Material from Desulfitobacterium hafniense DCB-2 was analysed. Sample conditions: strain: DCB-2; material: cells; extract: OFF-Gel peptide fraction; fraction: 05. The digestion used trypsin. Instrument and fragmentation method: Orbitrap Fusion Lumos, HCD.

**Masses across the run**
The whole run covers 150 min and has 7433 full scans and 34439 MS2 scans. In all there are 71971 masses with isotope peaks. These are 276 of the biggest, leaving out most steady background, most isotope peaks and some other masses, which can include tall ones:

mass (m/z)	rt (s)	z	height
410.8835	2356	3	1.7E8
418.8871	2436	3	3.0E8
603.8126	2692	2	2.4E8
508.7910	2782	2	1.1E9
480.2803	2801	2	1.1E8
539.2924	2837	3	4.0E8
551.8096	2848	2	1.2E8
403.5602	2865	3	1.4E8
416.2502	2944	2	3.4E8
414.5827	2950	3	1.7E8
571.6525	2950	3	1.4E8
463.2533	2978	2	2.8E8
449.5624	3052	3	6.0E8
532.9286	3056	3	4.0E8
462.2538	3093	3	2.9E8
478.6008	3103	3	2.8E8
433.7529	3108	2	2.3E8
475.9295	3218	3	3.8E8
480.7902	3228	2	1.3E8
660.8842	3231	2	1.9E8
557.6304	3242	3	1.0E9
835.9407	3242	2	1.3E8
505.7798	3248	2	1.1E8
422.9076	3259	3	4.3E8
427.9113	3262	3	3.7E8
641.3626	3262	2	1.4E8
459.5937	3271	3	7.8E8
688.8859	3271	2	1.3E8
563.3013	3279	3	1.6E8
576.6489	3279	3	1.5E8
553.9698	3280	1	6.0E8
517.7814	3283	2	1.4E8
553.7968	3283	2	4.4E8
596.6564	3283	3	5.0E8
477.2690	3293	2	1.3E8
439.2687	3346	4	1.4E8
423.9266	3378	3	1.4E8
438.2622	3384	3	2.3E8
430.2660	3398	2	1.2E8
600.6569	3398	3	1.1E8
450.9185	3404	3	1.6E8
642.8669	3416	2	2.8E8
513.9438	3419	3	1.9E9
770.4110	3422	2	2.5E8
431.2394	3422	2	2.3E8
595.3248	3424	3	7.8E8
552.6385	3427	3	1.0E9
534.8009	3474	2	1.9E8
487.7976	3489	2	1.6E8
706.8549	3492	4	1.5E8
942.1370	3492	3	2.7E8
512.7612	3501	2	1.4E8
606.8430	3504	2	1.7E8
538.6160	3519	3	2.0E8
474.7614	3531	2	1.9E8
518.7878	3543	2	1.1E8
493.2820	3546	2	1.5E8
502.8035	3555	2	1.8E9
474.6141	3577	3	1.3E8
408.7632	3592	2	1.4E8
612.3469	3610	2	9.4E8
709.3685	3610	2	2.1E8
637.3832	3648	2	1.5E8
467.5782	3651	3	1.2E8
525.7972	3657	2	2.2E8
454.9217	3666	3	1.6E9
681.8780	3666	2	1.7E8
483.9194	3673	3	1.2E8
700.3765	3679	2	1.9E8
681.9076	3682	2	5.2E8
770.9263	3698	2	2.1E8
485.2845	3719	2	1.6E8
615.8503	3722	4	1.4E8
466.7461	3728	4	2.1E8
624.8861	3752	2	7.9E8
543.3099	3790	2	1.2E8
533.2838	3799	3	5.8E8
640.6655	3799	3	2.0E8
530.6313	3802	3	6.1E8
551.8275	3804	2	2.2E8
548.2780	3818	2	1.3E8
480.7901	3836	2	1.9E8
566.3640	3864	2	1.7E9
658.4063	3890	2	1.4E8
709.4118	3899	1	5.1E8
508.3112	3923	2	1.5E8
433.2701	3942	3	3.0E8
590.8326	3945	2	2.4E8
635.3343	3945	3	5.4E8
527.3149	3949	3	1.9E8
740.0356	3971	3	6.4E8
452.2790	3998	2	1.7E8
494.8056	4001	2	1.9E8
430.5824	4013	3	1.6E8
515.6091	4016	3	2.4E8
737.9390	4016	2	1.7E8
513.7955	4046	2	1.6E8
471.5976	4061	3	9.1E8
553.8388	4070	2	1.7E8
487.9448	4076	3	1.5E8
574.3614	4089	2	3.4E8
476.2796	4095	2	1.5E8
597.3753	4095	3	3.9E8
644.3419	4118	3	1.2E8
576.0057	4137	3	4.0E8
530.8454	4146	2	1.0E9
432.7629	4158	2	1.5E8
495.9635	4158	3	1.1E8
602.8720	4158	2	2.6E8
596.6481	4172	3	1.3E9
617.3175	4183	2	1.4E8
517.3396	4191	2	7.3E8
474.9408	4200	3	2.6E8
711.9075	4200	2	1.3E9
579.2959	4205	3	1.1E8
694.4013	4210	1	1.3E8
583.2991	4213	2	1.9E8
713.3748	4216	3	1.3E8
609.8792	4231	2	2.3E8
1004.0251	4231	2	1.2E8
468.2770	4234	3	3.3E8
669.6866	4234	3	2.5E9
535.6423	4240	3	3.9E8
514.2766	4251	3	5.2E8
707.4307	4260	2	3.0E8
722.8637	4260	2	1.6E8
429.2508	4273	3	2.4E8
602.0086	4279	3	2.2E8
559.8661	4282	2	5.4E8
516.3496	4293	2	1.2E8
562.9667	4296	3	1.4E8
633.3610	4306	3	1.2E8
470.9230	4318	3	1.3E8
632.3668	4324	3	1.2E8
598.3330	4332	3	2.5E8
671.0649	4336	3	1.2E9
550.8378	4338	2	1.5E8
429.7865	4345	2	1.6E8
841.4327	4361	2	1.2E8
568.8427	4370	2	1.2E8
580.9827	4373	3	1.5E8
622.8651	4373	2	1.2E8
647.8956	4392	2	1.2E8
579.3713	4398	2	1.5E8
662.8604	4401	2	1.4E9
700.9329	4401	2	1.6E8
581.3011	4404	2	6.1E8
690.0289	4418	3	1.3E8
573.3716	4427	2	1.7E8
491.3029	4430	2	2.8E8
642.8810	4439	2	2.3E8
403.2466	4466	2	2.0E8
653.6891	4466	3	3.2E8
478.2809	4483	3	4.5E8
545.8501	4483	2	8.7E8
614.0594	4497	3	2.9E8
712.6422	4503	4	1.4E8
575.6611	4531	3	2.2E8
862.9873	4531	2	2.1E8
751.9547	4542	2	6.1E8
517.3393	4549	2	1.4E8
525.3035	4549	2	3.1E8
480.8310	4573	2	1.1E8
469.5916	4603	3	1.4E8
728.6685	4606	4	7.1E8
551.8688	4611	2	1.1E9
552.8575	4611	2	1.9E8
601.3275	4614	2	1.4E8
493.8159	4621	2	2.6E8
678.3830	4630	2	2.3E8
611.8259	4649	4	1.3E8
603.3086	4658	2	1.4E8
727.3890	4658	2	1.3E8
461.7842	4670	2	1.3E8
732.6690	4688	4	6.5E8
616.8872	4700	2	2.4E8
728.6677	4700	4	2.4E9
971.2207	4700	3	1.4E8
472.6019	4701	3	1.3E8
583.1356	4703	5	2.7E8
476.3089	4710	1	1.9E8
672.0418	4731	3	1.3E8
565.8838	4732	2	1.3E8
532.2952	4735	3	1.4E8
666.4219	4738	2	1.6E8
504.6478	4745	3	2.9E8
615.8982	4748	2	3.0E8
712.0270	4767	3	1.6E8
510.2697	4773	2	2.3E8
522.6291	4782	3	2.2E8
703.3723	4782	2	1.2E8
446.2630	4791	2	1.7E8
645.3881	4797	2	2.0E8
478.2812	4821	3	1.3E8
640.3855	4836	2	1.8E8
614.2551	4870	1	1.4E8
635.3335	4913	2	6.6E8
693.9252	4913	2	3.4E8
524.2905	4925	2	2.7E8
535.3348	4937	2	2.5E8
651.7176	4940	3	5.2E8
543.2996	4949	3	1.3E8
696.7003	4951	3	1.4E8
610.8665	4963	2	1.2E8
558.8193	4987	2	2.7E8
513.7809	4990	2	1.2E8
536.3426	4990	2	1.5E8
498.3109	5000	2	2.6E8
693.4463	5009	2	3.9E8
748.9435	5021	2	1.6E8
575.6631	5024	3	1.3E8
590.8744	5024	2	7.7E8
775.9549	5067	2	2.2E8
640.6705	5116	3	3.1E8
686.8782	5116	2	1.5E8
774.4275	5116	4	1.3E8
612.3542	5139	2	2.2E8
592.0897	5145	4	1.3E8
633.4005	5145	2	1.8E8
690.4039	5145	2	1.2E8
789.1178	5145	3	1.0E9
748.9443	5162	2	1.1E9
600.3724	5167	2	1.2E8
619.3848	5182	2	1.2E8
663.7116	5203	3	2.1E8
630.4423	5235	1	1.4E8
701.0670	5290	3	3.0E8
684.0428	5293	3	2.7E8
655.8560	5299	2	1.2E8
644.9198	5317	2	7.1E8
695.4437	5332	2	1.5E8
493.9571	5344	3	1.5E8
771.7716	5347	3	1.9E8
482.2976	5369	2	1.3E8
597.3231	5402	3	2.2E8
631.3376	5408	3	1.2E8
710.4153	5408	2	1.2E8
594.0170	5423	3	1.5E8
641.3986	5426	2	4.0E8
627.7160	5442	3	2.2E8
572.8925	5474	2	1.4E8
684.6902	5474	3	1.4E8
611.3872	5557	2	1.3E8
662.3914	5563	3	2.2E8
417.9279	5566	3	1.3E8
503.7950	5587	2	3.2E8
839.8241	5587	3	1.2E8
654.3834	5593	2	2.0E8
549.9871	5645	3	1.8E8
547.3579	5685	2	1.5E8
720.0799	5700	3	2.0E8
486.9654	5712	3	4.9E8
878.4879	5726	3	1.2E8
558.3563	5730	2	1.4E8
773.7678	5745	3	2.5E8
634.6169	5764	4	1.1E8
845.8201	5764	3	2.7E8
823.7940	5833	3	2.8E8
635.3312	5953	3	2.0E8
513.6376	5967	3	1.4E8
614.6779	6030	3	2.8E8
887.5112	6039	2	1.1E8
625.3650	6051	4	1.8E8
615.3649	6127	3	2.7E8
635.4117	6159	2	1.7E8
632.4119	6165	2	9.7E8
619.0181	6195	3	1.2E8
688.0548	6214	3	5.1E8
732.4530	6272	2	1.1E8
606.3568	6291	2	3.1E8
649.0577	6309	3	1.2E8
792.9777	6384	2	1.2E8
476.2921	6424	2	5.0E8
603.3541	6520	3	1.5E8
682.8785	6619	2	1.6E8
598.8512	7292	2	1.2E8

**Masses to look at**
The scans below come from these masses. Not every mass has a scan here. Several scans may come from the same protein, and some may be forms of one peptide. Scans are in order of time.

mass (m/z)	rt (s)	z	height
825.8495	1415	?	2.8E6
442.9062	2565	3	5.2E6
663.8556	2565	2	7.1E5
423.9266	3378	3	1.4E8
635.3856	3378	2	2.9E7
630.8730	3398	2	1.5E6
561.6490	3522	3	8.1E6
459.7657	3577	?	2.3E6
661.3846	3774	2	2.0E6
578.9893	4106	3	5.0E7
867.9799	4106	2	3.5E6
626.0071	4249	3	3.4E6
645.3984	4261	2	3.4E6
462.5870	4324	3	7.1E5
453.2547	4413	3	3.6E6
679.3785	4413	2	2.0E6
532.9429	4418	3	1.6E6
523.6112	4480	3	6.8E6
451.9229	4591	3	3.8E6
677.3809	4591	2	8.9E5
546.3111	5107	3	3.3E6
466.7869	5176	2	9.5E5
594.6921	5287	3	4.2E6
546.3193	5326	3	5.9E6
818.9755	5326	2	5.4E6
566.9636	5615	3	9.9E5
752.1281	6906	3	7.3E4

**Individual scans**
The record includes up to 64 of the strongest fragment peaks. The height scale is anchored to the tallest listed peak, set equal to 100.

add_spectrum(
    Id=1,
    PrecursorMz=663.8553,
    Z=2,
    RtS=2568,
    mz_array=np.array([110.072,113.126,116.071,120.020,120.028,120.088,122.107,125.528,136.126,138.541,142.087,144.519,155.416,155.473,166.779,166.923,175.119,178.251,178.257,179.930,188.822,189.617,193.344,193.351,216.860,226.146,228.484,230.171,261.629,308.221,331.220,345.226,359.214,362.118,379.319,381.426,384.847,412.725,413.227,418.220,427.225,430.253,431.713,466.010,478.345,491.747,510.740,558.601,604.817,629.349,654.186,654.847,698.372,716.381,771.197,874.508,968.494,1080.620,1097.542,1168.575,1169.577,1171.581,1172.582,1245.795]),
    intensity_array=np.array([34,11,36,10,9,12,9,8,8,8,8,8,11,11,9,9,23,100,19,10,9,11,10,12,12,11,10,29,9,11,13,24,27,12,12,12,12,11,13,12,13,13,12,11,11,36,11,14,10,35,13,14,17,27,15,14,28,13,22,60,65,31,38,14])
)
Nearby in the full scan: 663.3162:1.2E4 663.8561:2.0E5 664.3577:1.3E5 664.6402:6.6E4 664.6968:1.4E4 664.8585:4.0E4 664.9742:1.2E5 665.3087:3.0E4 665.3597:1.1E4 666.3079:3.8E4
Suggested sequence: (tmt)-EAAQSHELGR
Match confidence: 99%
Other candidates: n/a
Source protein: GntR domain protein (Dhaf_1578, B8FPA3)
Annotated peaks:
110.07: immonium H
175.12: y1
230.17: tag ion
331.22: a1
345.23: y3
359.21: b1
418.22: b6-H2O(2+)
427.23: b6(2+)
430.25: b2
491.75: b7(2+)
629.35: b4
654.85: precursor-H2O(2+)
716.38: b5
968.49: y9

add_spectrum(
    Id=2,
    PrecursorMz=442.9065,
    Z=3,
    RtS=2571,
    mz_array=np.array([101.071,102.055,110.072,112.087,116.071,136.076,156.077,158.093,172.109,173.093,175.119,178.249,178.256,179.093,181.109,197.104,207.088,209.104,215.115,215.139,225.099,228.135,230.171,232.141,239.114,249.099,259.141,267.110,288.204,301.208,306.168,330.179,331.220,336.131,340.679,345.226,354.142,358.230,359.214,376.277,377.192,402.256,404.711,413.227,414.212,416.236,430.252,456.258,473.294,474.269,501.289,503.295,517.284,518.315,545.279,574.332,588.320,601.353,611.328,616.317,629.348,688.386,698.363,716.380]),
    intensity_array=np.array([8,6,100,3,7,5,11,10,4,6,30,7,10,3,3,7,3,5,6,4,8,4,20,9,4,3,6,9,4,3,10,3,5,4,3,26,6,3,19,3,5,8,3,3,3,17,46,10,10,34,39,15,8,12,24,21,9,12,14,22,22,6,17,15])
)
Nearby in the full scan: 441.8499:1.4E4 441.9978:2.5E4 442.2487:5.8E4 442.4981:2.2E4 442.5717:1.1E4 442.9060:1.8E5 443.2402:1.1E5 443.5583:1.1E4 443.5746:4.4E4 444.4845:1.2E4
Same neutral mass as scan 1, in a different charge state and at about the same time. Shared peaks include that scan's b1, b2, b4, b5, y1 and y3.
Suggested sequence: (tmt)-EAAQSHELGR
Match confidence: 99%
Other candidates: n/a
Source protein: GntR domain protein (Dhaf_1578, B8FPA3)
Annotated peaks:
101.07: immonium Q
102.06: immonium E
110.07: immonium H
112.09: immonium R-NH3
158.09: y1-NH3
175.12: y1
197.10: int. SH-CO
207.09: int. SH-H2O
215.12: y2-NH3
225.10: int. SH
230.17: tag ion
232.14: y2
239.11: int. HE-CO
249.10: int. HE-H2O
267.11: int. HE
306.17: y5(2+)
331.22: a1
336.13: int. SHE-H2O
340.68: y6-H2O(2+)
345.23: y3
354.14: int. SHE
359.21: b1
402.26: a2
404.71: y7-H2O(2+)
430.25: b2
456.26: y4-H2O
473.29: a3
474.27: y4
501.29: b3
601.35: a4
611.33: y5
629.35: b4
688.39: a5
698.36: y6
716.38: b5

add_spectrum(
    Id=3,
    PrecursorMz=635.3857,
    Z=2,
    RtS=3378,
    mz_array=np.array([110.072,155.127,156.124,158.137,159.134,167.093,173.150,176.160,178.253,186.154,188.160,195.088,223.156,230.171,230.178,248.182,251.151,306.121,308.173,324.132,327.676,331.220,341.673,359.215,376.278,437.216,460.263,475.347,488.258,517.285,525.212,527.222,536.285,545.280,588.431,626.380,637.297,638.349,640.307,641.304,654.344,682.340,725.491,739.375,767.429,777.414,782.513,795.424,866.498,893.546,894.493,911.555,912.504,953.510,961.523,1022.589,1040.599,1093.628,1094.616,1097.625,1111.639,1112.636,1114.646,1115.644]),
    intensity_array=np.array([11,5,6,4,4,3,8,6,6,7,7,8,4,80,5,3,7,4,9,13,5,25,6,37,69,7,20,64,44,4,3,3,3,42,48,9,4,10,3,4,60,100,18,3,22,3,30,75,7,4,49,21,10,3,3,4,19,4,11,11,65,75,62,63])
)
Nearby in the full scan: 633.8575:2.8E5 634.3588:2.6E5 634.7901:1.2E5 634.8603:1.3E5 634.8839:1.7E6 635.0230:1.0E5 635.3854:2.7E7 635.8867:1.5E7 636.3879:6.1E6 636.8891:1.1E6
Suggested sequence: (tmt)-EEGHLVK(tmt)
Match confidence: 99%
Other candidates: n/a
Source protein: Stage 0 sporulation protein A homolog (Dhaf_4841, B8FZ84)
Annotated peaks:
110.07: immonium H
167.09: int. GH-CO
195.09: int. GH
223.16: int. HL-CO
230.17: tag ion
251.15: int. HL
306.12: int. EGH-H2O
308.17: int. GHL
324.13: int. EGH
331.22: a1
341.67: b4(2+)
359.22: b1
376.28: y1
437.22: int. EGHL
460.26: a2
475.35: y2
488.26: b2
517.29: a3
545.28: b3
588.43: y3
626.38: precursor-H2O(2+)
654.34: a4
682.34: b4
725.49: y4
767.43: a5
777.41: b5-H2O
782.51: y5
795.42: b5
866.50: a6
893.55: y6-H2O
894.49: b6
911.56: y6

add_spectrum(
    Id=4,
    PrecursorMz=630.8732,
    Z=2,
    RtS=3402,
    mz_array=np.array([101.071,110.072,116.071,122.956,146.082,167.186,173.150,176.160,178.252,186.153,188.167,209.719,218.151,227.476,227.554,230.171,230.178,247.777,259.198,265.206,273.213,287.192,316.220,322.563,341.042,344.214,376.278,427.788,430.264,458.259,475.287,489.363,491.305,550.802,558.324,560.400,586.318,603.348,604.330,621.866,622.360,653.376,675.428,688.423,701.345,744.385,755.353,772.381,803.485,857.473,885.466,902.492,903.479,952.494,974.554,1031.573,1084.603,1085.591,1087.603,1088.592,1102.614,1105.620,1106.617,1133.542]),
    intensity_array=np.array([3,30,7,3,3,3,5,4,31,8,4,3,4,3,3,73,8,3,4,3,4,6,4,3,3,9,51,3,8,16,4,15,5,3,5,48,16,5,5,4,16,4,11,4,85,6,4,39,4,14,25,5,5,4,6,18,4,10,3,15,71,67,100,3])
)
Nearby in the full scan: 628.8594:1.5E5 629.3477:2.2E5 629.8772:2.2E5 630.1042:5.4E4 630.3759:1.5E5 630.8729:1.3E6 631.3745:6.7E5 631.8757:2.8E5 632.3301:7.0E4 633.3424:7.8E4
Suggested sequence: (tmt)-GGNQDALK(tmt)
Match confidence: 99%
Other candidates: n/a
Source protein: nitrite reductase (cytochrome; ammonia-forming) (Dhaf_4234, B8FUH1)
Annotated peaks:
101.07: immonium Q
230.17: tag ion
259.20: a1
287.19: b1
316.22: a2
344.21: b2
376.28: y1
430.26: a3
458.26: b3
489.36: y2
558.32: a4
560.40: y3
586.32: b4
621.87: precursor-H2O(2+)
622.36: precursor-NH3(2+)
675.43: y4
701.35: b5
744.39: a6
755.35: b6-NH3
772.38: b6
803.49: y5
857.47: a7
885.47: b7
974.55: y7

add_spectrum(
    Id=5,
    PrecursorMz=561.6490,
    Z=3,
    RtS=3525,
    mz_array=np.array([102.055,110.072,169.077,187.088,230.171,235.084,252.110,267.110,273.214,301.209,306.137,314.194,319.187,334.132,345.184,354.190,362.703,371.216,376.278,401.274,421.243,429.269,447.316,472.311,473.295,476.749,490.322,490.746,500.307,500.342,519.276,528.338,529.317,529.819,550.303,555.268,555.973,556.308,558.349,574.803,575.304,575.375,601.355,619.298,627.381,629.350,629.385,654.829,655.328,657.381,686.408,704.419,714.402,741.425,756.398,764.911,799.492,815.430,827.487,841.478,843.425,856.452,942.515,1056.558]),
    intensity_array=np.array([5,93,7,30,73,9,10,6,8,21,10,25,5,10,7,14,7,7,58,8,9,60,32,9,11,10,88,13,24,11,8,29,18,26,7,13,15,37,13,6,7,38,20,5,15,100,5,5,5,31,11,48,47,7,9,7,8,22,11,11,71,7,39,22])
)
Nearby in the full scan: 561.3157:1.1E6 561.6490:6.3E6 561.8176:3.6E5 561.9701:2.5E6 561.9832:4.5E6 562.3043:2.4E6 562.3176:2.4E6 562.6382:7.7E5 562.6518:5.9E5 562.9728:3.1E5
Suggested sequence: (tmt)-AQVEGLDNHNK(tmt)
Match confidence: 99%
Other candidates: n/a
Source protein: 4Fe-4S ferredoxin iron-sulfur binding domain protein (Dhaf_3152, B8G1C2)
Annotated peaks:
102.06: immonium E
110.07: immonium H
230.17: tag ion
252.11: int. NH
273.21: a1
301.21: b1
314.19: y3(2+)
362.70: y4-NH3(2+)
371.22: y4(2+)
376.28: y1
401.27: a2
429.27: b2
472.31: y2-H2O
473.30: y2-NH3
490.32: y2
500.34: a3
528.34: b3
555.97: precursor-NH3(3+)
627.38: y3
629.39: a4
657.38: b4
686.41: a5
714.40: b5
741.43: y4
799.49: a6
827.49: b6
856.45: y5
942.52: b7
1056.56: b8

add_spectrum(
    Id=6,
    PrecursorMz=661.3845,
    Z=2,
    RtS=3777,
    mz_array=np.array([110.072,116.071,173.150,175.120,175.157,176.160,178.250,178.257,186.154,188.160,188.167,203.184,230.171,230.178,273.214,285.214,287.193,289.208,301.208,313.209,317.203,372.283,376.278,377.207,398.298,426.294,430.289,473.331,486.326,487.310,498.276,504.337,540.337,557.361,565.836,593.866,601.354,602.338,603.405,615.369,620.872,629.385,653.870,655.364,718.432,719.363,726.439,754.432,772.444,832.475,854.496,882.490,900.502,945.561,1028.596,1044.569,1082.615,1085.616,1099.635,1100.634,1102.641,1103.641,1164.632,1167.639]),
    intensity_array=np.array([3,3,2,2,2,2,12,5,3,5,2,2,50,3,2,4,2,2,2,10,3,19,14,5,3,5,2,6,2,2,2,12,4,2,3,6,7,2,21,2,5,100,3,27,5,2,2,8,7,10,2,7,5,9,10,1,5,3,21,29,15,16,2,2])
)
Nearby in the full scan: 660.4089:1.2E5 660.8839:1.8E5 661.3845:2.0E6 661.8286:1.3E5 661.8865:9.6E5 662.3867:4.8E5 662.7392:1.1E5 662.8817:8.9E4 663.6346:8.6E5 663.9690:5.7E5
Suggested sequence: (tmt)-M(ox)INDVQK(tmt)
Match confidence: 90%
Other candidates: n/a
Source protein: UPF0342 protein DSY2926 (DSY2926, Q24TC7)
Annotated peaks:
230.17: tag ion
376.28: y1
377.21: b1
426.29: b2-CH4SO
486.33: y2-H2O
487.31: y2-NH3
504.34: y2
540.34: b3-CH4SO
603.41: y3
629.39: precursor-CH4SO(2+)
655.36: b4-CH4SO
718.43: y4
719.36: b4
754.43: b5-CH4SO
832.48: y5
882.49: b6-CH4SO
945.56: y6

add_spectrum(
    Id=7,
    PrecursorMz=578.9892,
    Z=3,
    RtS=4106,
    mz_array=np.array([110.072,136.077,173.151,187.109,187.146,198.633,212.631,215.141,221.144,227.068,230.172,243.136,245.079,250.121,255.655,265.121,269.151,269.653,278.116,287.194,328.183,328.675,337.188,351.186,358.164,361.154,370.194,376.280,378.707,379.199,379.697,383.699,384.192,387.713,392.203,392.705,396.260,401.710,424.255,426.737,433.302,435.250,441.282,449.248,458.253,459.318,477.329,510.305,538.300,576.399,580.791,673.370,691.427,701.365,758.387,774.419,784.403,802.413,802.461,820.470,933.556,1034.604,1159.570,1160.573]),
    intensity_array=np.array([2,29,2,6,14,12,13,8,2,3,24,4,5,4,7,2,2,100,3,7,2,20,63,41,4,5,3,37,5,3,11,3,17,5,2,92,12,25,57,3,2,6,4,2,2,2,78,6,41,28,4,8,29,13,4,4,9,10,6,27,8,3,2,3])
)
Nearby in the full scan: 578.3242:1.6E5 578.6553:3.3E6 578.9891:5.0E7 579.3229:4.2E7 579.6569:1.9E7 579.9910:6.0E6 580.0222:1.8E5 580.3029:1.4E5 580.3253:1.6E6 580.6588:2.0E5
Suggested sequence: (tmt)-GHNYTIEDVTK(tmt)
Match confidence: 99%
Other candidates: n/a
Source protein: nitrite reductase (cytochrome; ammonia-forming) (Dhaf_4234, B8FUH1)
Annotated peaks:
110.07: immonium H
136.08: immonium Y
187.15: int. TI-CO
212.63: b2(2+)
215.14: int. TI
227.07: int. ED-H2O
230.17: tag ion
243.14: int. IE
245.08: int. ED
250.12: int. NY-CO
265.12: int. YT
269.65: b3(2+)
278.12: int. NY
287.19: b1
351.19: b4(2+)
358.16: int. IED
376.28: y1
392.71: b5-H2O(2+)
396.26: a2
401.71: b5(2+)
424.26: b2
449.25: b6-H2O(2+)
458.25: b6(2+)
459.32: y2-H2O
477.33: y2
510.31: a3
538.30: b3
576.40: y3
673.37: a4
691.43: y4
701.37: b4
774.42: a5
784.40: b5-H2O
802.41: b5
802.46: y5-H2O
820.47: y5
933.56: y6
1034.60: y7
1159.57: b8
1160.57: b8 M+1

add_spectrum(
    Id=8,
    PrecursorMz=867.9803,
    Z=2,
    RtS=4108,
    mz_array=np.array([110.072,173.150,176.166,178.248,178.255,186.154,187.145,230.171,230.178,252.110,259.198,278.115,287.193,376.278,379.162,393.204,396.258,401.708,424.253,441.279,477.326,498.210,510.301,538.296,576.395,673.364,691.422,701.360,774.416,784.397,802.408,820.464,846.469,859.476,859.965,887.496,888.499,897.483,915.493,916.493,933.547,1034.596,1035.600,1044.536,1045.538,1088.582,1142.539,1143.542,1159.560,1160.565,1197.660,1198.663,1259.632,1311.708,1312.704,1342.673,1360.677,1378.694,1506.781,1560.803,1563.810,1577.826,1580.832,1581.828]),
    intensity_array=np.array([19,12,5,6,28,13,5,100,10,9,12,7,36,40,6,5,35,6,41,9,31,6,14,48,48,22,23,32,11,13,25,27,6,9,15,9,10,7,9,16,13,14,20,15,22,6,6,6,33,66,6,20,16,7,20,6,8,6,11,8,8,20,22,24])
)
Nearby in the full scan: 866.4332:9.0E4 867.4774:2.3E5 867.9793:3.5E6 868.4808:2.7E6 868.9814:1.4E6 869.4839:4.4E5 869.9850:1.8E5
The same neutral mass as scan 7, at another charge and at about the same time. The peaks in common include scan 7's b8, y1, y2, y3, y4, y5, y6 and y7.
Suggested sequence: (tmt)-GHNYTIEDVTK(tmt)
Match confidence: 99%
Other candidates: n/a
Source protein: nitrite reductase (cytochrome; ammonia-forming) (Dhaf_4234, B8FUH1)
Annotated peaks:
110.07: immonium H
230.17: tag ion
252.11: int. HN
259.20: a1
278.12: int. NY
287.19: b1
376.28: y1
379.16: int. NYT
396.26: a2
401.71: b5(2+)
424.25: b2
477.33: y2
510.30: a3
538.30: b3
576.40: y3
673.36: a4
691.42: y4
701.36: b4
774.42: a5
784.40: b5-H2O
802.41: b5
820.46: y5
887.50: a6
888.50: a6 M+1
897.48: b6-H2O
915.49: b6
933.55: y6
1034.60: y7
1044.54: b7
1142.54: b8-NH3
1143.54: b8-NH3 M+1
1159.56: b8
1197.66: y8
1311.71: y9

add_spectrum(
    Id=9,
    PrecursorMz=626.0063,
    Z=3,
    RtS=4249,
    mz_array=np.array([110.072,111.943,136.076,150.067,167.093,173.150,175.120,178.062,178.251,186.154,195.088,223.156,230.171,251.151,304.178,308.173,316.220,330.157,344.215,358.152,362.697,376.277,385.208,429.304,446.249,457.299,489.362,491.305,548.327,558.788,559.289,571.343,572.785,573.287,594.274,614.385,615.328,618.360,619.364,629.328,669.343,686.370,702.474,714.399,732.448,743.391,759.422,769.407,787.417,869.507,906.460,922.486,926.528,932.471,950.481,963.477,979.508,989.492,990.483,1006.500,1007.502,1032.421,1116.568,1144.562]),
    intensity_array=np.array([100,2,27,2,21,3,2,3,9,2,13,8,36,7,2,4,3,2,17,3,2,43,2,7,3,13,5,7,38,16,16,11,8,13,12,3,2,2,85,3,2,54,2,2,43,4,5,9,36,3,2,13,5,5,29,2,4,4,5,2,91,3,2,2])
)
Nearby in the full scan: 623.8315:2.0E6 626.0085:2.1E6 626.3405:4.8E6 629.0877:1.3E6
Suggested sequence: (tmt)-NINDTYGHLAGDK(tmt)
Match confidence: 99%
Other candidates: n/a
Source protein: Diguanylate cyclase (Dhaf_4547, B8FWQ0)
Annotated peaks:
110.07: immonium H
136.08: immonium Y
167.09: int. GH-CO
195.09: int. GH
223.16: int. HL-CO
230.17: tag ion
251.15: int. HL
308.17: int. GHL
316.22: a1
344.22: b1
358.15: int. YGH
376.28: y1
429.30: a2
457.30: b2
491.31: y2
548.33: y3
571.34: b3
572.79: b8(2+)
619.36: y4
629.33: b9(2+)
669.34: b4-NH3
686.37: b4
732.45: y5
759.42: a5
769.41: b5-H2O
787.42: b5
869.51: y6
922.49: a6
926.53: y7
932.47: b6-H2O
950.48: b6
979.51: a7
989.49: b7-H2O
990.48: b7-NH3
1007.50: b7
1116.57: a8
1144.56: b8

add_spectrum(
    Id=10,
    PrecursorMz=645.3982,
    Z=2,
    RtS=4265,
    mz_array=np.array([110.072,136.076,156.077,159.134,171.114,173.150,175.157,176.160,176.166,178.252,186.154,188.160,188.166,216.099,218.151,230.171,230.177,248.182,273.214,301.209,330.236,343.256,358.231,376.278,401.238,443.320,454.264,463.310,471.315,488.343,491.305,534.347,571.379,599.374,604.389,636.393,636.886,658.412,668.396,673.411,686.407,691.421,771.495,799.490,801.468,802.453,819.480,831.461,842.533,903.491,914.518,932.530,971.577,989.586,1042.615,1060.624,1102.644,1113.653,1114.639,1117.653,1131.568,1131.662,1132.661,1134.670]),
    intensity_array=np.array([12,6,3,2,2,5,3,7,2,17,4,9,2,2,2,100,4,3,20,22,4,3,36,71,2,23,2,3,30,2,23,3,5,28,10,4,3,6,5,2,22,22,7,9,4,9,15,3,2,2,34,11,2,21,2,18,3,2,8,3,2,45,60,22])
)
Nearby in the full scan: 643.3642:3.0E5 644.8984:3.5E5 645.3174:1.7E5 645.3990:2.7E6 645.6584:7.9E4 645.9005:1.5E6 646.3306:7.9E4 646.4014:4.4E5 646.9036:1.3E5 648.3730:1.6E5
Suggested sequence: (tmt)-AGIQSIDK(tmt)
Match confidence: 99%
Other candidates: n/a
Source protein: Polar amino acid ABC transporter, inner membrane subunit (Dhaf_4751, B8FYZ4)
Annotated peaks:
171.11: int. GI
216.10: int. QS
230.17: tag ion
273.21: a1
301.21: b1
330.24: a2
358.23: b2
376.28: y1
401.24: y5-H2O(2+)
443.32: a3
471.32: b3
491.31: y2
571.38: a4
599.37: b4
604.39: y3
636.39: precursor-H2O(2+)
636.89: precursor-NH3(2+)
658.41: a5
668.40: b5-H2O
673.41: y4-H2O
686.41: b5
691.42: y4
771.50: a6
799.49: b6
801.47: y5-H2O
802.45: y5-NH3
819.48: y5
914.52: b7
971.58: y7-H2O
989.59: y7

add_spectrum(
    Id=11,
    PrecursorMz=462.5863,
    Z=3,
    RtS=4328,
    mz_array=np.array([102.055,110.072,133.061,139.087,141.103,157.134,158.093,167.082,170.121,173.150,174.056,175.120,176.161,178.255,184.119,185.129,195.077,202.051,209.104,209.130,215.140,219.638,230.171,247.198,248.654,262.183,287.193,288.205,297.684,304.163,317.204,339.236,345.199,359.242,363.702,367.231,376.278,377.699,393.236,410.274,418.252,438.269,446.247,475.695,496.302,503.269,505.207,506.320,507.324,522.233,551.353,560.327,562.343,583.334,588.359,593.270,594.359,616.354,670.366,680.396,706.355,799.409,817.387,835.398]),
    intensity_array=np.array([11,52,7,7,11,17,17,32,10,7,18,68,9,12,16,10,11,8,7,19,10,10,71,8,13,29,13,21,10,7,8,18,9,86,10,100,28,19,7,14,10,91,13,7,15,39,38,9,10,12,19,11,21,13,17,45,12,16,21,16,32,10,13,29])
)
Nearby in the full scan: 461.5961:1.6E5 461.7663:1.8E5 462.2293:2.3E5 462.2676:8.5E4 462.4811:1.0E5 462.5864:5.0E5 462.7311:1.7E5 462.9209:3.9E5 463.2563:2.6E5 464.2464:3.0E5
Suggested sequence: (tmt)-HAIELAW(diox)ER
Match confidence: 90%
Other candidates: n/a
Source protein: Stage 0 sporulation protein A homolog (Dhaf_3021, B8FZY3)
Annotated peaks:
102.06: immonium E
110.07: immonium H
157.13: int. AI-CO
158.09: y1-NH3
175.12: y1
184.12: b1(2+)
185.13: int. AI
219.64: b2(2+)
230.17: tag ion
304.16: y2
339.24: a1
367.23: b1
410.27: a2
438.27: b2
505.21: y3-NH3
522.23: y3
551.35: b3
593.27: y4
680.40: b4
706.36: y5
817.39: y6-H2O
835.40: y6

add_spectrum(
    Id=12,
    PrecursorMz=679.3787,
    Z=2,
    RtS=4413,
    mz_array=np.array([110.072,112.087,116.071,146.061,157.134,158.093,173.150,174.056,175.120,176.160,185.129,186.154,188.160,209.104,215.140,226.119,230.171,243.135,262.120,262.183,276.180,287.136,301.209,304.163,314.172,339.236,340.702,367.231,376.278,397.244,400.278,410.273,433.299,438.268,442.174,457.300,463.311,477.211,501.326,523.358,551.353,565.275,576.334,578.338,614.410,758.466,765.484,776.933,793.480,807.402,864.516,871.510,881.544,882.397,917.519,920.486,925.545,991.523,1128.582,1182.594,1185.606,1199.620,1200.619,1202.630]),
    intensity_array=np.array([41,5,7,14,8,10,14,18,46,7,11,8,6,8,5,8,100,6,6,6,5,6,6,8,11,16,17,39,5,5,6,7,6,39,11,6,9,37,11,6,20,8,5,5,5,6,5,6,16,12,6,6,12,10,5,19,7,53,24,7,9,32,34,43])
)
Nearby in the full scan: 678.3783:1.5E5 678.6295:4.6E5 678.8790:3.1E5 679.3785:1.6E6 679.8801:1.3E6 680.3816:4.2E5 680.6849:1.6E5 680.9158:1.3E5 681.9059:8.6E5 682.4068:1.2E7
Against scan 11, the neutral mass is about 27.99 Da lighter. Recurring here: scan 11's b1, b2, b3, y1 and y2. Moved by the same mass: that scan's y4 to 565.28, y6 to 807.40.
Suggested sequence: (tmt)-HAIELAW(kyn)ER
Match confidence: 90%
Other candidates: n/a
Source protein: Stage 0 sporulation protein A homolog (Dhaf_3021, B8FZY3)
Annotated peaks:
110.07: immonium H
112.09: immonium R-NH3
157.13: int. AI-CO
158.09: y1-NH3
175.12: y1
185.13: int. AI
215.14: int. IE-CO
230.17: tag ion
243.14: int. IE
262.12: int. AW(kyn)
287.14: y2-NH3
304.16: y2
314.17: int. AIE
339.24: a1
340.70: b4(2+)
367.23: b1
397.24: b5(2+)
410.27: a2
438.27: b2
477.21: y3-NH3
523.36: a3
551.35: b3
565.28: y4
765.48: a5
793.48: b5
807.40: y6
864.52: b6
920.49: y7
991.52: y8

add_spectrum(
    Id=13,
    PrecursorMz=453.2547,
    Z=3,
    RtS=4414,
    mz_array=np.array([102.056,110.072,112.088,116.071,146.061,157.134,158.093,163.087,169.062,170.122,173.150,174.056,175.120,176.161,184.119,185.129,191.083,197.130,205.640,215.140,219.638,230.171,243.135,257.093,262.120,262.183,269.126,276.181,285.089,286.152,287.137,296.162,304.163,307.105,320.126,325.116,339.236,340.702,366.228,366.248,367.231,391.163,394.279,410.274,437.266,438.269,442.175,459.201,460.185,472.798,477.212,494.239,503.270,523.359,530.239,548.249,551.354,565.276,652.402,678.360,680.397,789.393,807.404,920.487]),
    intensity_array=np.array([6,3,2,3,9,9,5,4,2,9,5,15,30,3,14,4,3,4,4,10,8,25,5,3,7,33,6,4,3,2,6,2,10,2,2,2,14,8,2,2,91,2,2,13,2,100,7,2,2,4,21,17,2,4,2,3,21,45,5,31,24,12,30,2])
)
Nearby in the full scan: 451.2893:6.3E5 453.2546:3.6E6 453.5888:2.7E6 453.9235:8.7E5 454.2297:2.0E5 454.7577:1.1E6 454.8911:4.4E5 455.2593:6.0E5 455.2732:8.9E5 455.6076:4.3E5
Same neutral mass as scan 12, at another charge and at about the same time. Recurring here: that scan's b2, b3, b4(2+), y1, y2, y4, y6 and y7.
Suggested sequence: (tmt)-HAIELAW(kyn)ER
Match confidence: 90%
Other candidates: n/a
Source protein: Stage 0 sporulation protein A homolog (Dhaf_3021, B8FZY3)
Annotated peaks:
102.06: immonium E
110.07: immonium H
112.09: immonium R-NH3
157.13: int. AI-CO
158.09: y1-NH3
175.12: y1
184.12: b1(2+)
185.13: int. AI
215.14: int. IE-CO
219.64: b2(2+)
230.17: tag ion
243.14: int. IE
262.12: int. AW(kyn)
276.18: b3(2+)
286.15: y2-H2O
287.14: y2-NH3
304.16: y2
320.13: int. W(kyn)E
339.24: a1
340.70: b4(2+)
367.23: b1
391.16: int. AW(kyn)E
410.27: a2
438.27: b2
477.21: y3-NH3
494.24: y3
523.36: a3
548.25: y4-NH3
551.35: b3
565.28: y4
652.40: a4
678.36: y5
680.40: b4
789.39: y6-H2O
807.40: y6
920.49: y7

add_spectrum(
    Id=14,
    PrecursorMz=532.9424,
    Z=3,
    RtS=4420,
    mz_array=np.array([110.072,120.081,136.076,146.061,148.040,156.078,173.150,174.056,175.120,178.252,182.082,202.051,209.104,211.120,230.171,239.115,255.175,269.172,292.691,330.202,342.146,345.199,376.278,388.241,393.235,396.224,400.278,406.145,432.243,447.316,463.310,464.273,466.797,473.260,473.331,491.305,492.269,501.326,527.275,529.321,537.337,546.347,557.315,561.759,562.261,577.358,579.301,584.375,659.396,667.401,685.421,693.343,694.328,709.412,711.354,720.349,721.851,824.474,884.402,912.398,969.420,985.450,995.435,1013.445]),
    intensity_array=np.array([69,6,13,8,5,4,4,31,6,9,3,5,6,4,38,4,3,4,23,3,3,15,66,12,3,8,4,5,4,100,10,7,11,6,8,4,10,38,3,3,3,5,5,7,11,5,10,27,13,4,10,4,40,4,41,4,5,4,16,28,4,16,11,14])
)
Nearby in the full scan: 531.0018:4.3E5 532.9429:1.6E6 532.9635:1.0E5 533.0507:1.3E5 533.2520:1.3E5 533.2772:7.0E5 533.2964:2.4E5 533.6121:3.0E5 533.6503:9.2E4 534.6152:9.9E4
Suggested sequence: (tmt)-DFSDW(diox)THAK(tmt)
Match confidence: 90%
Other candidates: n/a
Source protein: nitrite reductase (cytochrome; ammonia-forming) (Dhaf_4234, B8FUH1)
Annotated peaks:
110.07: immonium H
120.08: immonium F
209.10: int. HA
211.12: int. TH-CO
230.17: tag ion
239.12: int. TH
292.69: y3(2+)
345.20: b1
376.28: y1
447.32: y2
464.27: a2
492.27: b2
579.30: b3
584.38: y3
685.42: y4
694.33: b4
884.40: a5
912.40: b5
985.45: a6
995.44: b6-H2O
1013.45: b6

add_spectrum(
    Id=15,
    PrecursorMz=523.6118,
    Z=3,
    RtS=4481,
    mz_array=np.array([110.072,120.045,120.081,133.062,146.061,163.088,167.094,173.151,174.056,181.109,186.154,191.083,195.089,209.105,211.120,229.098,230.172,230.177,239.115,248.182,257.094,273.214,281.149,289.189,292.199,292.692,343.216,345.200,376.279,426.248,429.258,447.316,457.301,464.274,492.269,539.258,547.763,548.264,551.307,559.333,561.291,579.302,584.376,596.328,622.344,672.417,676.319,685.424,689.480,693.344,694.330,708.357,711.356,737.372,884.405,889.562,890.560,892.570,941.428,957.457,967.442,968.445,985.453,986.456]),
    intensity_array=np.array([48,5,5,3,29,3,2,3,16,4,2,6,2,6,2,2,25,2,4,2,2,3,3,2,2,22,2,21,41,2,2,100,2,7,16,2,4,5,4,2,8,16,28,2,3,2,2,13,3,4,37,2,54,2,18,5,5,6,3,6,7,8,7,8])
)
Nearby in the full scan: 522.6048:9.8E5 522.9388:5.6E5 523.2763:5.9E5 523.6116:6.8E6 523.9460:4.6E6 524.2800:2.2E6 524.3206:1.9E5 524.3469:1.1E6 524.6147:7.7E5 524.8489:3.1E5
Against scan 14, the neutral mass is about 27.99 Da lighter. Shared peaks include scan 14's b2, b3, b4, y1, y2, y3, y3(2+) and y4. Shifted by that mass: scan 14's b5 to 884.41, b6 to 985.45.
Suggested sequence: (tmt)-DFSDW(kyn)THAK(tmt)
Match confidence: 90%
Other candidates: n/a
Source protein: nitrite reductase (cytochrome; ammonia-forming) (Dhaf_4234, B8FUH1)
Annotated peaks:
110.07: immonium H
120.08: immonium F
181.11: int. HA-CO
209.11: int. HA
211.12: int. TH-CO
230.17: tag ion
239.12: int. TH
292.69: y3(2+)
343.22: y4(2+)
345.20: b1
376.28: y1
447.32: y2
464.27: a2
492.27: b2
551.31: a3
561.29: b3-H2O
579.30: b3
584.38: y3
676.32: b4-H2O
685.42: y4
694.33: b4
884.41: b5
957.46: a6
967.44: b6-H2O
968.45: b6-H2O M+1
985.45: b6
986.46: b6 M+1

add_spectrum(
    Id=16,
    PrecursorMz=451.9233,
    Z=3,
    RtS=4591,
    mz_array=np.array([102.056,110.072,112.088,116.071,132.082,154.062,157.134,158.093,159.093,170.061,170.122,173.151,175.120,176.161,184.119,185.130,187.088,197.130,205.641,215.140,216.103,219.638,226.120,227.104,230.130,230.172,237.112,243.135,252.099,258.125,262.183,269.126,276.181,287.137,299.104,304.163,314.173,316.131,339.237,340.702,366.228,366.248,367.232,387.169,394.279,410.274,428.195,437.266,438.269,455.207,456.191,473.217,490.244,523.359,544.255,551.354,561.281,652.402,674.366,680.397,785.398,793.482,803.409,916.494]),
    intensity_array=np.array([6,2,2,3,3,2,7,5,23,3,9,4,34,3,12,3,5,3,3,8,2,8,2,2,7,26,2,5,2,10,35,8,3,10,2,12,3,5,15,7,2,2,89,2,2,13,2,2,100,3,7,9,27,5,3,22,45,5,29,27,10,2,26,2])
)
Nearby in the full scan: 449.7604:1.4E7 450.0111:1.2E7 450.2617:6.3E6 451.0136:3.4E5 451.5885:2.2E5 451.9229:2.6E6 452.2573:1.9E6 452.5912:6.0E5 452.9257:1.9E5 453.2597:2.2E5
Against scan 13, this peptide measures about 3.99 Da lighter. Shared peaks include scan 13's b2, b2(2+), b3, b3(2+), b4, b4(2+), y1 and y2. Moved by the same mass: scan 13's y3 to 490.24, y4 to 561.28, y5 to 674.37, y6 to 803.41, y7 to 916.49.
Suggested sequence: (tmt)-HAIELAWER
Match confidence: 99%
Other candidates: n/a
Source protein: Stage 0 sporulation protein A homolog (Dhaf_3021, B8FZY3)
Annotated peaks:
102.06: immonium E
110.07: immonium H
112.09: immonium R-NH3
157.13: int. AI-CO
158.09: y1-NH3
159.09: immonium W
175.12: y1
184.12: b1(2+)
185.13: int. AI
215.14: int. IE-CO
219.64: b2(2+)
230.13: int. AW-CO
230.17: tag ion
237.11: y3-NH3(2+)
243.14: int. IE
258.13: int. AW
276.18: b3(2+)
287.14: y2-NH3
304.16: y2
314.17: int. AIE
316.13: int. WE
339.24: a1
340.70: b4(2+)
367.23: b1
387.17: int. AWE
410.27: a2
438.27: b2
473.22: y3-NH3
490.24: y3
523.36: a3
544.26: y4-NH3
551.35: b3
561.28: y4
652.40: a4
674.37: y5
680.40: b4
785.40: y6-H2O
793.48: b5
803.41: y6
916.49: y7

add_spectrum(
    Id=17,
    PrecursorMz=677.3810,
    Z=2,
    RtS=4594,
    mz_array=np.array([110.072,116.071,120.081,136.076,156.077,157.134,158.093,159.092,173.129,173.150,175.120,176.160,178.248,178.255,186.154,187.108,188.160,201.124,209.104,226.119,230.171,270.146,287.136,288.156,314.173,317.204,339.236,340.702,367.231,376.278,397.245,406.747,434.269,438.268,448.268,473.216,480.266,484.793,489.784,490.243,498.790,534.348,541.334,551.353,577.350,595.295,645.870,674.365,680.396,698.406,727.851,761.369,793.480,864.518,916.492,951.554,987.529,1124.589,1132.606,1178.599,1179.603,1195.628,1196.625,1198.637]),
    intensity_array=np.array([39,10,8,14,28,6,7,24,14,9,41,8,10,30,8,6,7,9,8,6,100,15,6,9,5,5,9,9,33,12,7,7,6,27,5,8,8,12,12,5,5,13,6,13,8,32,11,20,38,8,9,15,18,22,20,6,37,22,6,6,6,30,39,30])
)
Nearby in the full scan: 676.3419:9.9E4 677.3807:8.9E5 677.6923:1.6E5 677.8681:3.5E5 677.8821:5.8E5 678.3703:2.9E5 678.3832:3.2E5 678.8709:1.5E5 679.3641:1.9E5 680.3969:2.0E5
Same neutral mass as scan 16, at another charge and at about the same time. Recurring here: scan 16's b3, b4, b4(2+), b5, y1, y3, y5 and y7.
Suggested sequence: (tmt)-HAIELAWER
Match confidence: 99%
Other candidates: n/a
Source protein: Stage 0 sporulation protein A homolog (Dhaf_3021, B8FZY3)
Annotated peaks:
110.07: immonium H
158.09: y1-NH3
159.09: immonium W
175.12: y1
230.17: tag ion
287.14: y2-NH3
314.17: int. AIE
339.24: a1
340.70: b4(2+)
367.23: b1
397.25: b5(2+)
438.27: b2
473.22: y3-NH3
490.24: y3
551.35: b3
674.37: y5
680.40: b4
793.48: b5
864.52: b6
916.49: y7
987.53: y8

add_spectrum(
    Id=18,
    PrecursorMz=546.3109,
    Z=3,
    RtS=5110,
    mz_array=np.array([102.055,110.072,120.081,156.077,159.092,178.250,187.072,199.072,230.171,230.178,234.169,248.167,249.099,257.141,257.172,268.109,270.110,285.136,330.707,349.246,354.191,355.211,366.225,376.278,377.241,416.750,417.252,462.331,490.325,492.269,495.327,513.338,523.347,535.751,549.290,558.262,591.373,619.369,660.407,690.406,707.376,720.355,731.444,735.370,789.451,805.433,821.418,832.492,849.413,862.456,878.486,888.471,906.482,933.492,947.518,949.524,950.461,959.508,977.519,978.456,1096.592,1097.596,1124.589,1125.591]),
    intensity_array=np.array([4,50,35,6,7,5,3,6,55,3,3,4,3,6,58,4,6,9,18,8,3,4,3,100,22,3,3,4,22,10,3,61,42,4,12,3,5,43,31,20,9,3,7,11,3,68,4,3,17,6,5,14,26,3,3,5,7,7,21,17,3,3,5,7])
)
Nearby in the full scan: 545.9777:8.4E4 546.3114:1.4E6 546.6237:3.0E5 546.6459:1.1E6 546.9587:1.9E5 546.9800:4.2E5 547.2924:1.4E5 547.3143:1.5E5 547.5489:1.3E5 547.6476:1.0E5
Suggested sequence: (tmt)-FIEADTAFHK(tmt)
Match confidence: 99%
Other candidates: n/a
Source protein: GntR domain protein (Dhaf_1578, B8FPA3)
Annotated peaks:
102.06: immonium E
110.07: immonium H
120.08: immonium F
187.07: int. AD
230.17: tag ion
257.14: int. FH-CO
257.17: y2(2+)
285.14: int. FH
330.71: y3(2+)
349.25: a1
366.23: y4(2+)
376.28: y1
377.24: b1
416.75: y5(2+)
462.33: a2
490.33: b2
495.33: y2-H2O
513.34: y2
591.37: a3
619.37: b3
660.41: y3
690.41: b4
731.44: y4
805.43: b5
832.49: y5
878.49: a6
888.47: b6-H2O
906.48: b6
947.52: y6
949.52: a7
959.51: b7-H2O
977.52: b7
1096.59: a8
1097.60: a8 M+1
1124.59: b8
1125.59: b8 M+1
Probable second peptide in the scan: (tmt)-FDGWNEHFK(tmt) (3+), giving b2 492.27, y2 523.35, b3 549.29, b4 735.37, y4 789.45, b5 849.41, b6 978.46

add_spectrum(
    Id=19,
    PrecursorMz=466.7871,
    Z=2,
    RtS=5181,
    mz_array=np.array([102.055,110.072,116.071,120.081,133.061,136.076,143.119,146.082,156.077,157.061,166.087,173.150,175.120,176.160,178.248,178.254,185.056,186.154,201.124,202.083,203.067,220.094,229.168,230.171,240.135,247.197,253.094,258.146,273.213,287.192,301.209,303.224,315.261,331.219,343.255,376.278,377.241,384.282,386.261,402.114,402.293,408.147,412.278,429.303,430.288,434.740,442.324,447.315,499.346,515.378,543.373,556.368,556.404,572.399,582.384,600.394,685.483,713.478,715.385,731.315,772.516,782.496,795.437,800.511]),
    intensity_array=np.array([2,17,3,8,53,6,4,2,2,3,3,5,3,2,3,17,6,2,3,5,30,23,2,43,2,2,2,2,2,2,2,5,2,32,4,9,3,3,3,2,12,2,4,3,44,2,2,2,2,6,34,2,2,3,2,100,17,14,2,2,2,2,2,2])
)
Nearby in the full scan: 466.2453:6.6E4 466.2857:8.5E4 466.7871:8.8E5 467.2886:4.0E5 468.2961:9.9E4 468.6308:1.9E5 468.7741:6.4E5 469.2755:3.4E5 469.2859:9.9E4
Suggested sequence: (tmt)-TVLGLSN
Match confidence: 98%
Other candidates: n/a
Source protein: Dihydropteroate synthase DHPS (Dhaf_2792, B8FX97)
Annotated peaks:
133.06: y1
201.12: int. LS
202.08: y2-H2O
203.07: y2-NH3
220.09: y2
230.17: tag ion
240.14: int. GLS-H2O
258.15: int. GLS
303.22: a1
331.22: b1
402.29: a2
412.28: b2-H2O
430.29: b2
515.38: a3
543.37: b3
572.40: a4
582.38: b4-H2O
600.39: b4
685.48: a5
713.48: b5
772.52: a6
782.50: b6-H2O
800.51: b6

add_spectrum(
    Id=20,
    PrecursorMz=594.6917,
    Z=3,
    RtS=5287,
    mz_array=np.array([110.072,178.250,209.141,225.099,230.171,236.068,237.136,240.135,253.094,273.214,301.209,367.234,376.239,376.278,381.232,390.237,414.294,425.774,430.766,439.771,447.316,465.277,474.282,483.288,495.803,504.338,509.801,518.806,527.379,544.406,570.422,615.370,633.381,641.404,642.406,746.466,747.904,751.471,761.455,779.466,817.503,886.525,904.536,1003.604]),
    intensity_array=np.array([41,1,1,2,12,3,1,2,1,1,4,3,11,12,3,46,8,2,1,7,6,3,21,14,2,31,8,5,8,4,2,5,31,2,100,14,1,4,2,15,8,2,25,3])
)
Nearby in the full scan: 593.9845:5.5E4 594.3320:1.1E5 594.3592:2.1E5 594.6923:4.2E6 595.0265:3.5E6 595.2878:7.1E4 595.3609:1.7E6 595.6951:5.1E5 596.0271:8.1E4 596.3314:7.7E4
Suggested sequence: (tmt)-ALLDHVSAIEGAK(tmt)
Match confidence: 99%
Other candidates: n/a
Source protein: Transposase (DSY4170, Q24PT3)
Annotated peaks:
110.07: immonium H
209.14: int. HV-CO
225.10: int. DH-CO
230.17: tag ion
237.14: int. HV
253.09: int. DH
273.21: a1
301.21: b1
376.28: y1
381.23: b5-H2O(2+)
390.24: b5(2+)
414.29: b2
430.77: b6-H2O(2+)
439.77: b6(2+)
447.32: y2
474.28: b7-H2O(2+)
483.29: b7(2+)
504.34: y3
509.80: b8-H2O(2+)
518.81: b8(2+)
527.38: b3
615.37: y4-H2O
633.38: y4
642.41: b4
746.47: y5
751.47: a5
761.46: b5-H2O
779.47: b5
817.50: y6
886.53: y7-H2O
904.54: y7
1003.60: y8

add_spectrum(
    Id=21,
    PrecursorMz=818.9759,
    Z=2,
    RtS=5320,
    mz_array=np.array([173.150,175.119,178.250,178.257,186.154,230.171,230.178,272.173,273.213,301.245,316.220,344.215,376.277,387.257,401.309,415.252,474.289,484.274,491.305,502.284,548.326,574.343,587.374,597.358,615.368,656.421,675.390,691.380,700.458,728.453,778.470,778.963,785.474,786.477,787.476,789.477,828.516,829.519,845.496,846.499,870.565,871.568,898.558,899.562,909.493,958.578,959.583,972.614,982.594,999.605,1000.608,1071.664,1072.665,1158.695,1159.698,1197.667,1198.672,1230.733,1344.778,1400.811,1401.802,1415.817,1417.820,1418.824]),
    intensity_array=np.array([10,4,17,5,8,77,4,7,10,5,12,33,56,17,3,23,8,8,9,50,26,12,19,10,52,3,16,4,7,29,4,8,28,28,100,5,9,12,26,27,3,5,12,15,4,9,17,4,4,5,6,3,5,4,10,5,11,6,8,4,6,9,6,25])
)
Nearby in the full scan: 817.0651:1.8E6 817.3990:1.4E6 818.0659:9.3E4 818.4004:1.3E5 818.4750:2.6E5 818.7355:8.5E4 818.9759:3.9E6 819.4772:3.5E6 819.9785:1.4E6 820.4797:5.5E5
Suggested sequence: (tmt)-NASLIGLTM(ox)DK(tmt)
Match confidence: 99%
Other candidates: n/a
Source protein: Dihydropteroate synthase DHPS (Dhaf_2792, B8FX97)
Annotated peaks:
230.17: tag ion
316.22: a1
344.22: b1
376.28: y1
387.26: a2
415.25: b2
474.29: a3
484.27: b3-H2O
491.31: y2
502.28: b3
574.34: y3-CH4SO
587.37: a4
597.36: b4-H2O
615.37: b4
675.39: y4-CH4SO
700.46: a5
728.45: b5
785.47: b6
786.48: b6 M+1
845.50: y6-CH4SO
846.50: y6-CH4SO M+1
870.57: a7
898.56: b7
909.49: y6
958.58: y7-CH4SO
999.61: b8
1000.61: b8 M+1
1071.66: y8-CH4SO
1158.70: y9-CH4SO
1197.67: b10-CH4SO

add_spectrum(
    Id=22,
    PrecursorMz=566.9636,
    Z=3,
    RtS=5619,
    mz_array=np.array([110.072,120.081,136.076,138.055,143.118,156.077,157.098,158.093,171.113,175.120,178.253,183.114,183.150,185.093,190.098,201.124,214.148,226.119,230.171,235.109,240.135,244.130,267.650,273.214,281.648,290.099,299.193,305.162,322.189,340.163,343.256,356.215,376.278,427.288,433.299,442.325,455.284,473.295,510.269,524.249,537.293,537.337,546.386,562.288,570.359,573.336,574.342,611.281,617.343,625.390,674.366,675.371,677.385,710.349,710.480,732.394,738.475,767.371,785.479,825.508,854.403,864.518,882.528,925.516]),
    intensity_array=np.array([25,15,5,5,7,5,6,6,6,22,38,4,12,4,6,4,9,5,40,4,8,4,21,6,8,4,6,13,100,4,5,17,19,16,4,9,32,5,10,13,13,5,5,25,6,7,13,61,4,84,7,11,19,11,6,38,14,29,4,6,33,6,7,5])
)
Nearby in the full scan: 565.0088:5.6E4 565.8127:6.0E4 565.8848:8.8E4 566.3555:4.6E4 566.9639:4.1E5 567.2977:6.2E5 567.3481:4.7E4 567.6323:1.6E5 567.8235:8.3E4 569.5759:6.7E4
Suggested sequence: not identified

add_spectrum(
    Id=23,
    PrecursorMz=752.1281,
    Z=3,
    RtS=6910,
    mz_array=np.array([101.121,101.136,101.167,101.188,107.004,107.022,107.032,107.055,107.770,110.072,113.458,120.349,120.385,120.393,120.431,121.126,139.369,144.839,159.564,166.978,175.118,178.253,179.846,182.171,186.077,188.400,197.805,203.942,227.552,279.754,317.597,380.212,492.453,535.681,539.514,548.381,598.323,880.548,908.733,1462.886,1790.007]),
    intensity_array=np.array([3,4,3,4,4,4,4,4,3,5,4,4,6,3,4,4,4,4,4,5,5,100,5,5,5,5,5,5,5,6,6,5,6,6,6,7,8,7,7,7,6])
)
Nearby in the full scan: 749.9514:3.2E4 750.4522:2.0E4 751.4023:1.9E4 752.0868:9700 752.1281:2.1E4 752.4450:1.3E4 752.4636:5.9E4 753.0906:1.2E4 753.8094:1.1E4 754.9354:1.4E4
Suggested sequence: unassigned

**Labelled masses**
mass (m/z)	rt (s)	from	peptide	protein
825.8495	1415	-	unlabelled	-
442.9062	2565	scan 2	(tmt)-EAAQSHELGR	GntR domain protein (B8FPA3)
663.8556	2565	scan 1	(tmt)-EAAQSHELGR	GntR domain protein (B8FPA3)
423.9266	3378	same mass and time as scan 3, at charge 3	(tmt)-EEGHLVK(tmt)	Stage 0 sporulation protein A homolog (B8FZ84)
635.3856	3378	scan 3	(tmt)-EEGHLVK(tmt)	Stage 0 sporulation protein A homolog (B8FZ84)
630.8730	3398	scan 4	(tmt)-GGNQDALK(tmt)	nitrite reductase (cytochrome; ammonia-forming) (B8FUH1)
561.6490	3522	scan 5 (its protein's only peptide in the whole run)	(tmt)-AQVEGLDNHNK(tmt)	4Fe-4S ferredoxin iron-sulfur binding domain protein (B8G1C2) (rests on one peptide)
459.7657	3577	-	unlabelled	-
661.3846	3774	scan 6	(tmt)-M(ox)INDVQK(tmt)	DSY2926
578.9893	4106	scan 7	(tmt)-GHNYTIEDVTK(tmt)	nitrite reductase (cytochrome; ammonia-forming) (B8FUH1)
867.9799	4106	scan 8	(tmt)-GHNYTIEDVTK(tmt)	nitrite reductase (cytochrome; ammonia-forming) (B8FUH1)
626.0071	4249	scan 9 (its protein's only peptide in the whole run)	(tmt)-NINDTYGHLAGDK(tmt)	Diguanylate cyclase (B8FWQ0) (rests on one peptide)
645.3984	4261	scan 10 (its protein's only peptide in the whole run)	(tmt)-AGIQSIDK(tmt)	Polar amino acid ABC transporter, inner membrane subunit (B8FYZ4) (rests on one peptide)
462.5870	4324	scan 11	(tmt)-HAIELAW(diox)ER	Stage 0 sporulation protein A homolog (B8FZY3)
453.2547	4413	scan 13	(tmt)-HAIELAW(kyn)ER	Stage 0 sporulation protein A homolog (B8FZY3)
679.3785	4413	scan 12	(tmt)-HAIELAW(kyn)ER	Stage 0 sporulation protein A homolog (B8FZY3)
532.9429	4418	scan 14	(tmt)-DFSDW(diox)THAK(tmt)	nitrite reductase (cytochrome; ammonia-forming) (B8FUH1)
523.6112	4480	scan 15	(tmt)-DFSDW(kyn)THAK(tmt)	nitrite reductase (cytochrome; ammonia-forming) (B8FUH1)
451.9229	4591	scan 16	(tmt)-HAIELAWER	Stage 0 sporulation protein A homolog (B8FZY3)
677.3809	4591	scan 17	(tmt)-HAIELAWER	Stage 0 sporulation protein A homolog (B8FZY3)
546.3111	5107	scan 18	(tmt)-FIEADTAFHK(tmt)	GntR domain protein (B8FPA3)
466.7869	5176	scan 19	(tmt)-TVLGLSN	Dihydropteroate synthase DHPS (B8FX97)
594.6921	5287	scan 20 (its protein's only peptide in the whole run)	(tmt)-ALLDHVSAIEGAK(tmt)	Transposase (Q24PT3) (rests on one peptide)
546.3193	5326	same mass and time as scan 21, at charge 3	(tmt)-NASLIGLTM(ox)DK(tmt)	Dihydropteroate synthase DHPS (B8FX97)
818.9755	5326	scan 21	(tmt)-NASLIGLTM(ox)DK(tmt)	Dihydropteroate synthase DHPS (B8FX97)
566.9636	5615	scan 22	unlabelled	-
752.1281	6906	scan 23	unlabelled	-

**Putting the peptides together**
- Scans 1, 2 and 18: 2 peptides of GntR domain protein (Dhaf_1578, B8FPA3). These scans cover residues 132-151 of its 230 residues.
- Scans 4, 7, 8, 14 and 15: 3 peptides of nitrite reductase (cytochrome; ammonia-forming) (Dhaf_4234, B8FUH1). These scans cover residues 91-101, 229-237 and 343-350 of its 434 residues.
- Scans 19 and 21: 2 peptides of Dihydropteroate synthase DHPS (Dhaf_2792, B8FX97). These scans cover residues 118-128 and 195-201 of its 264 residues.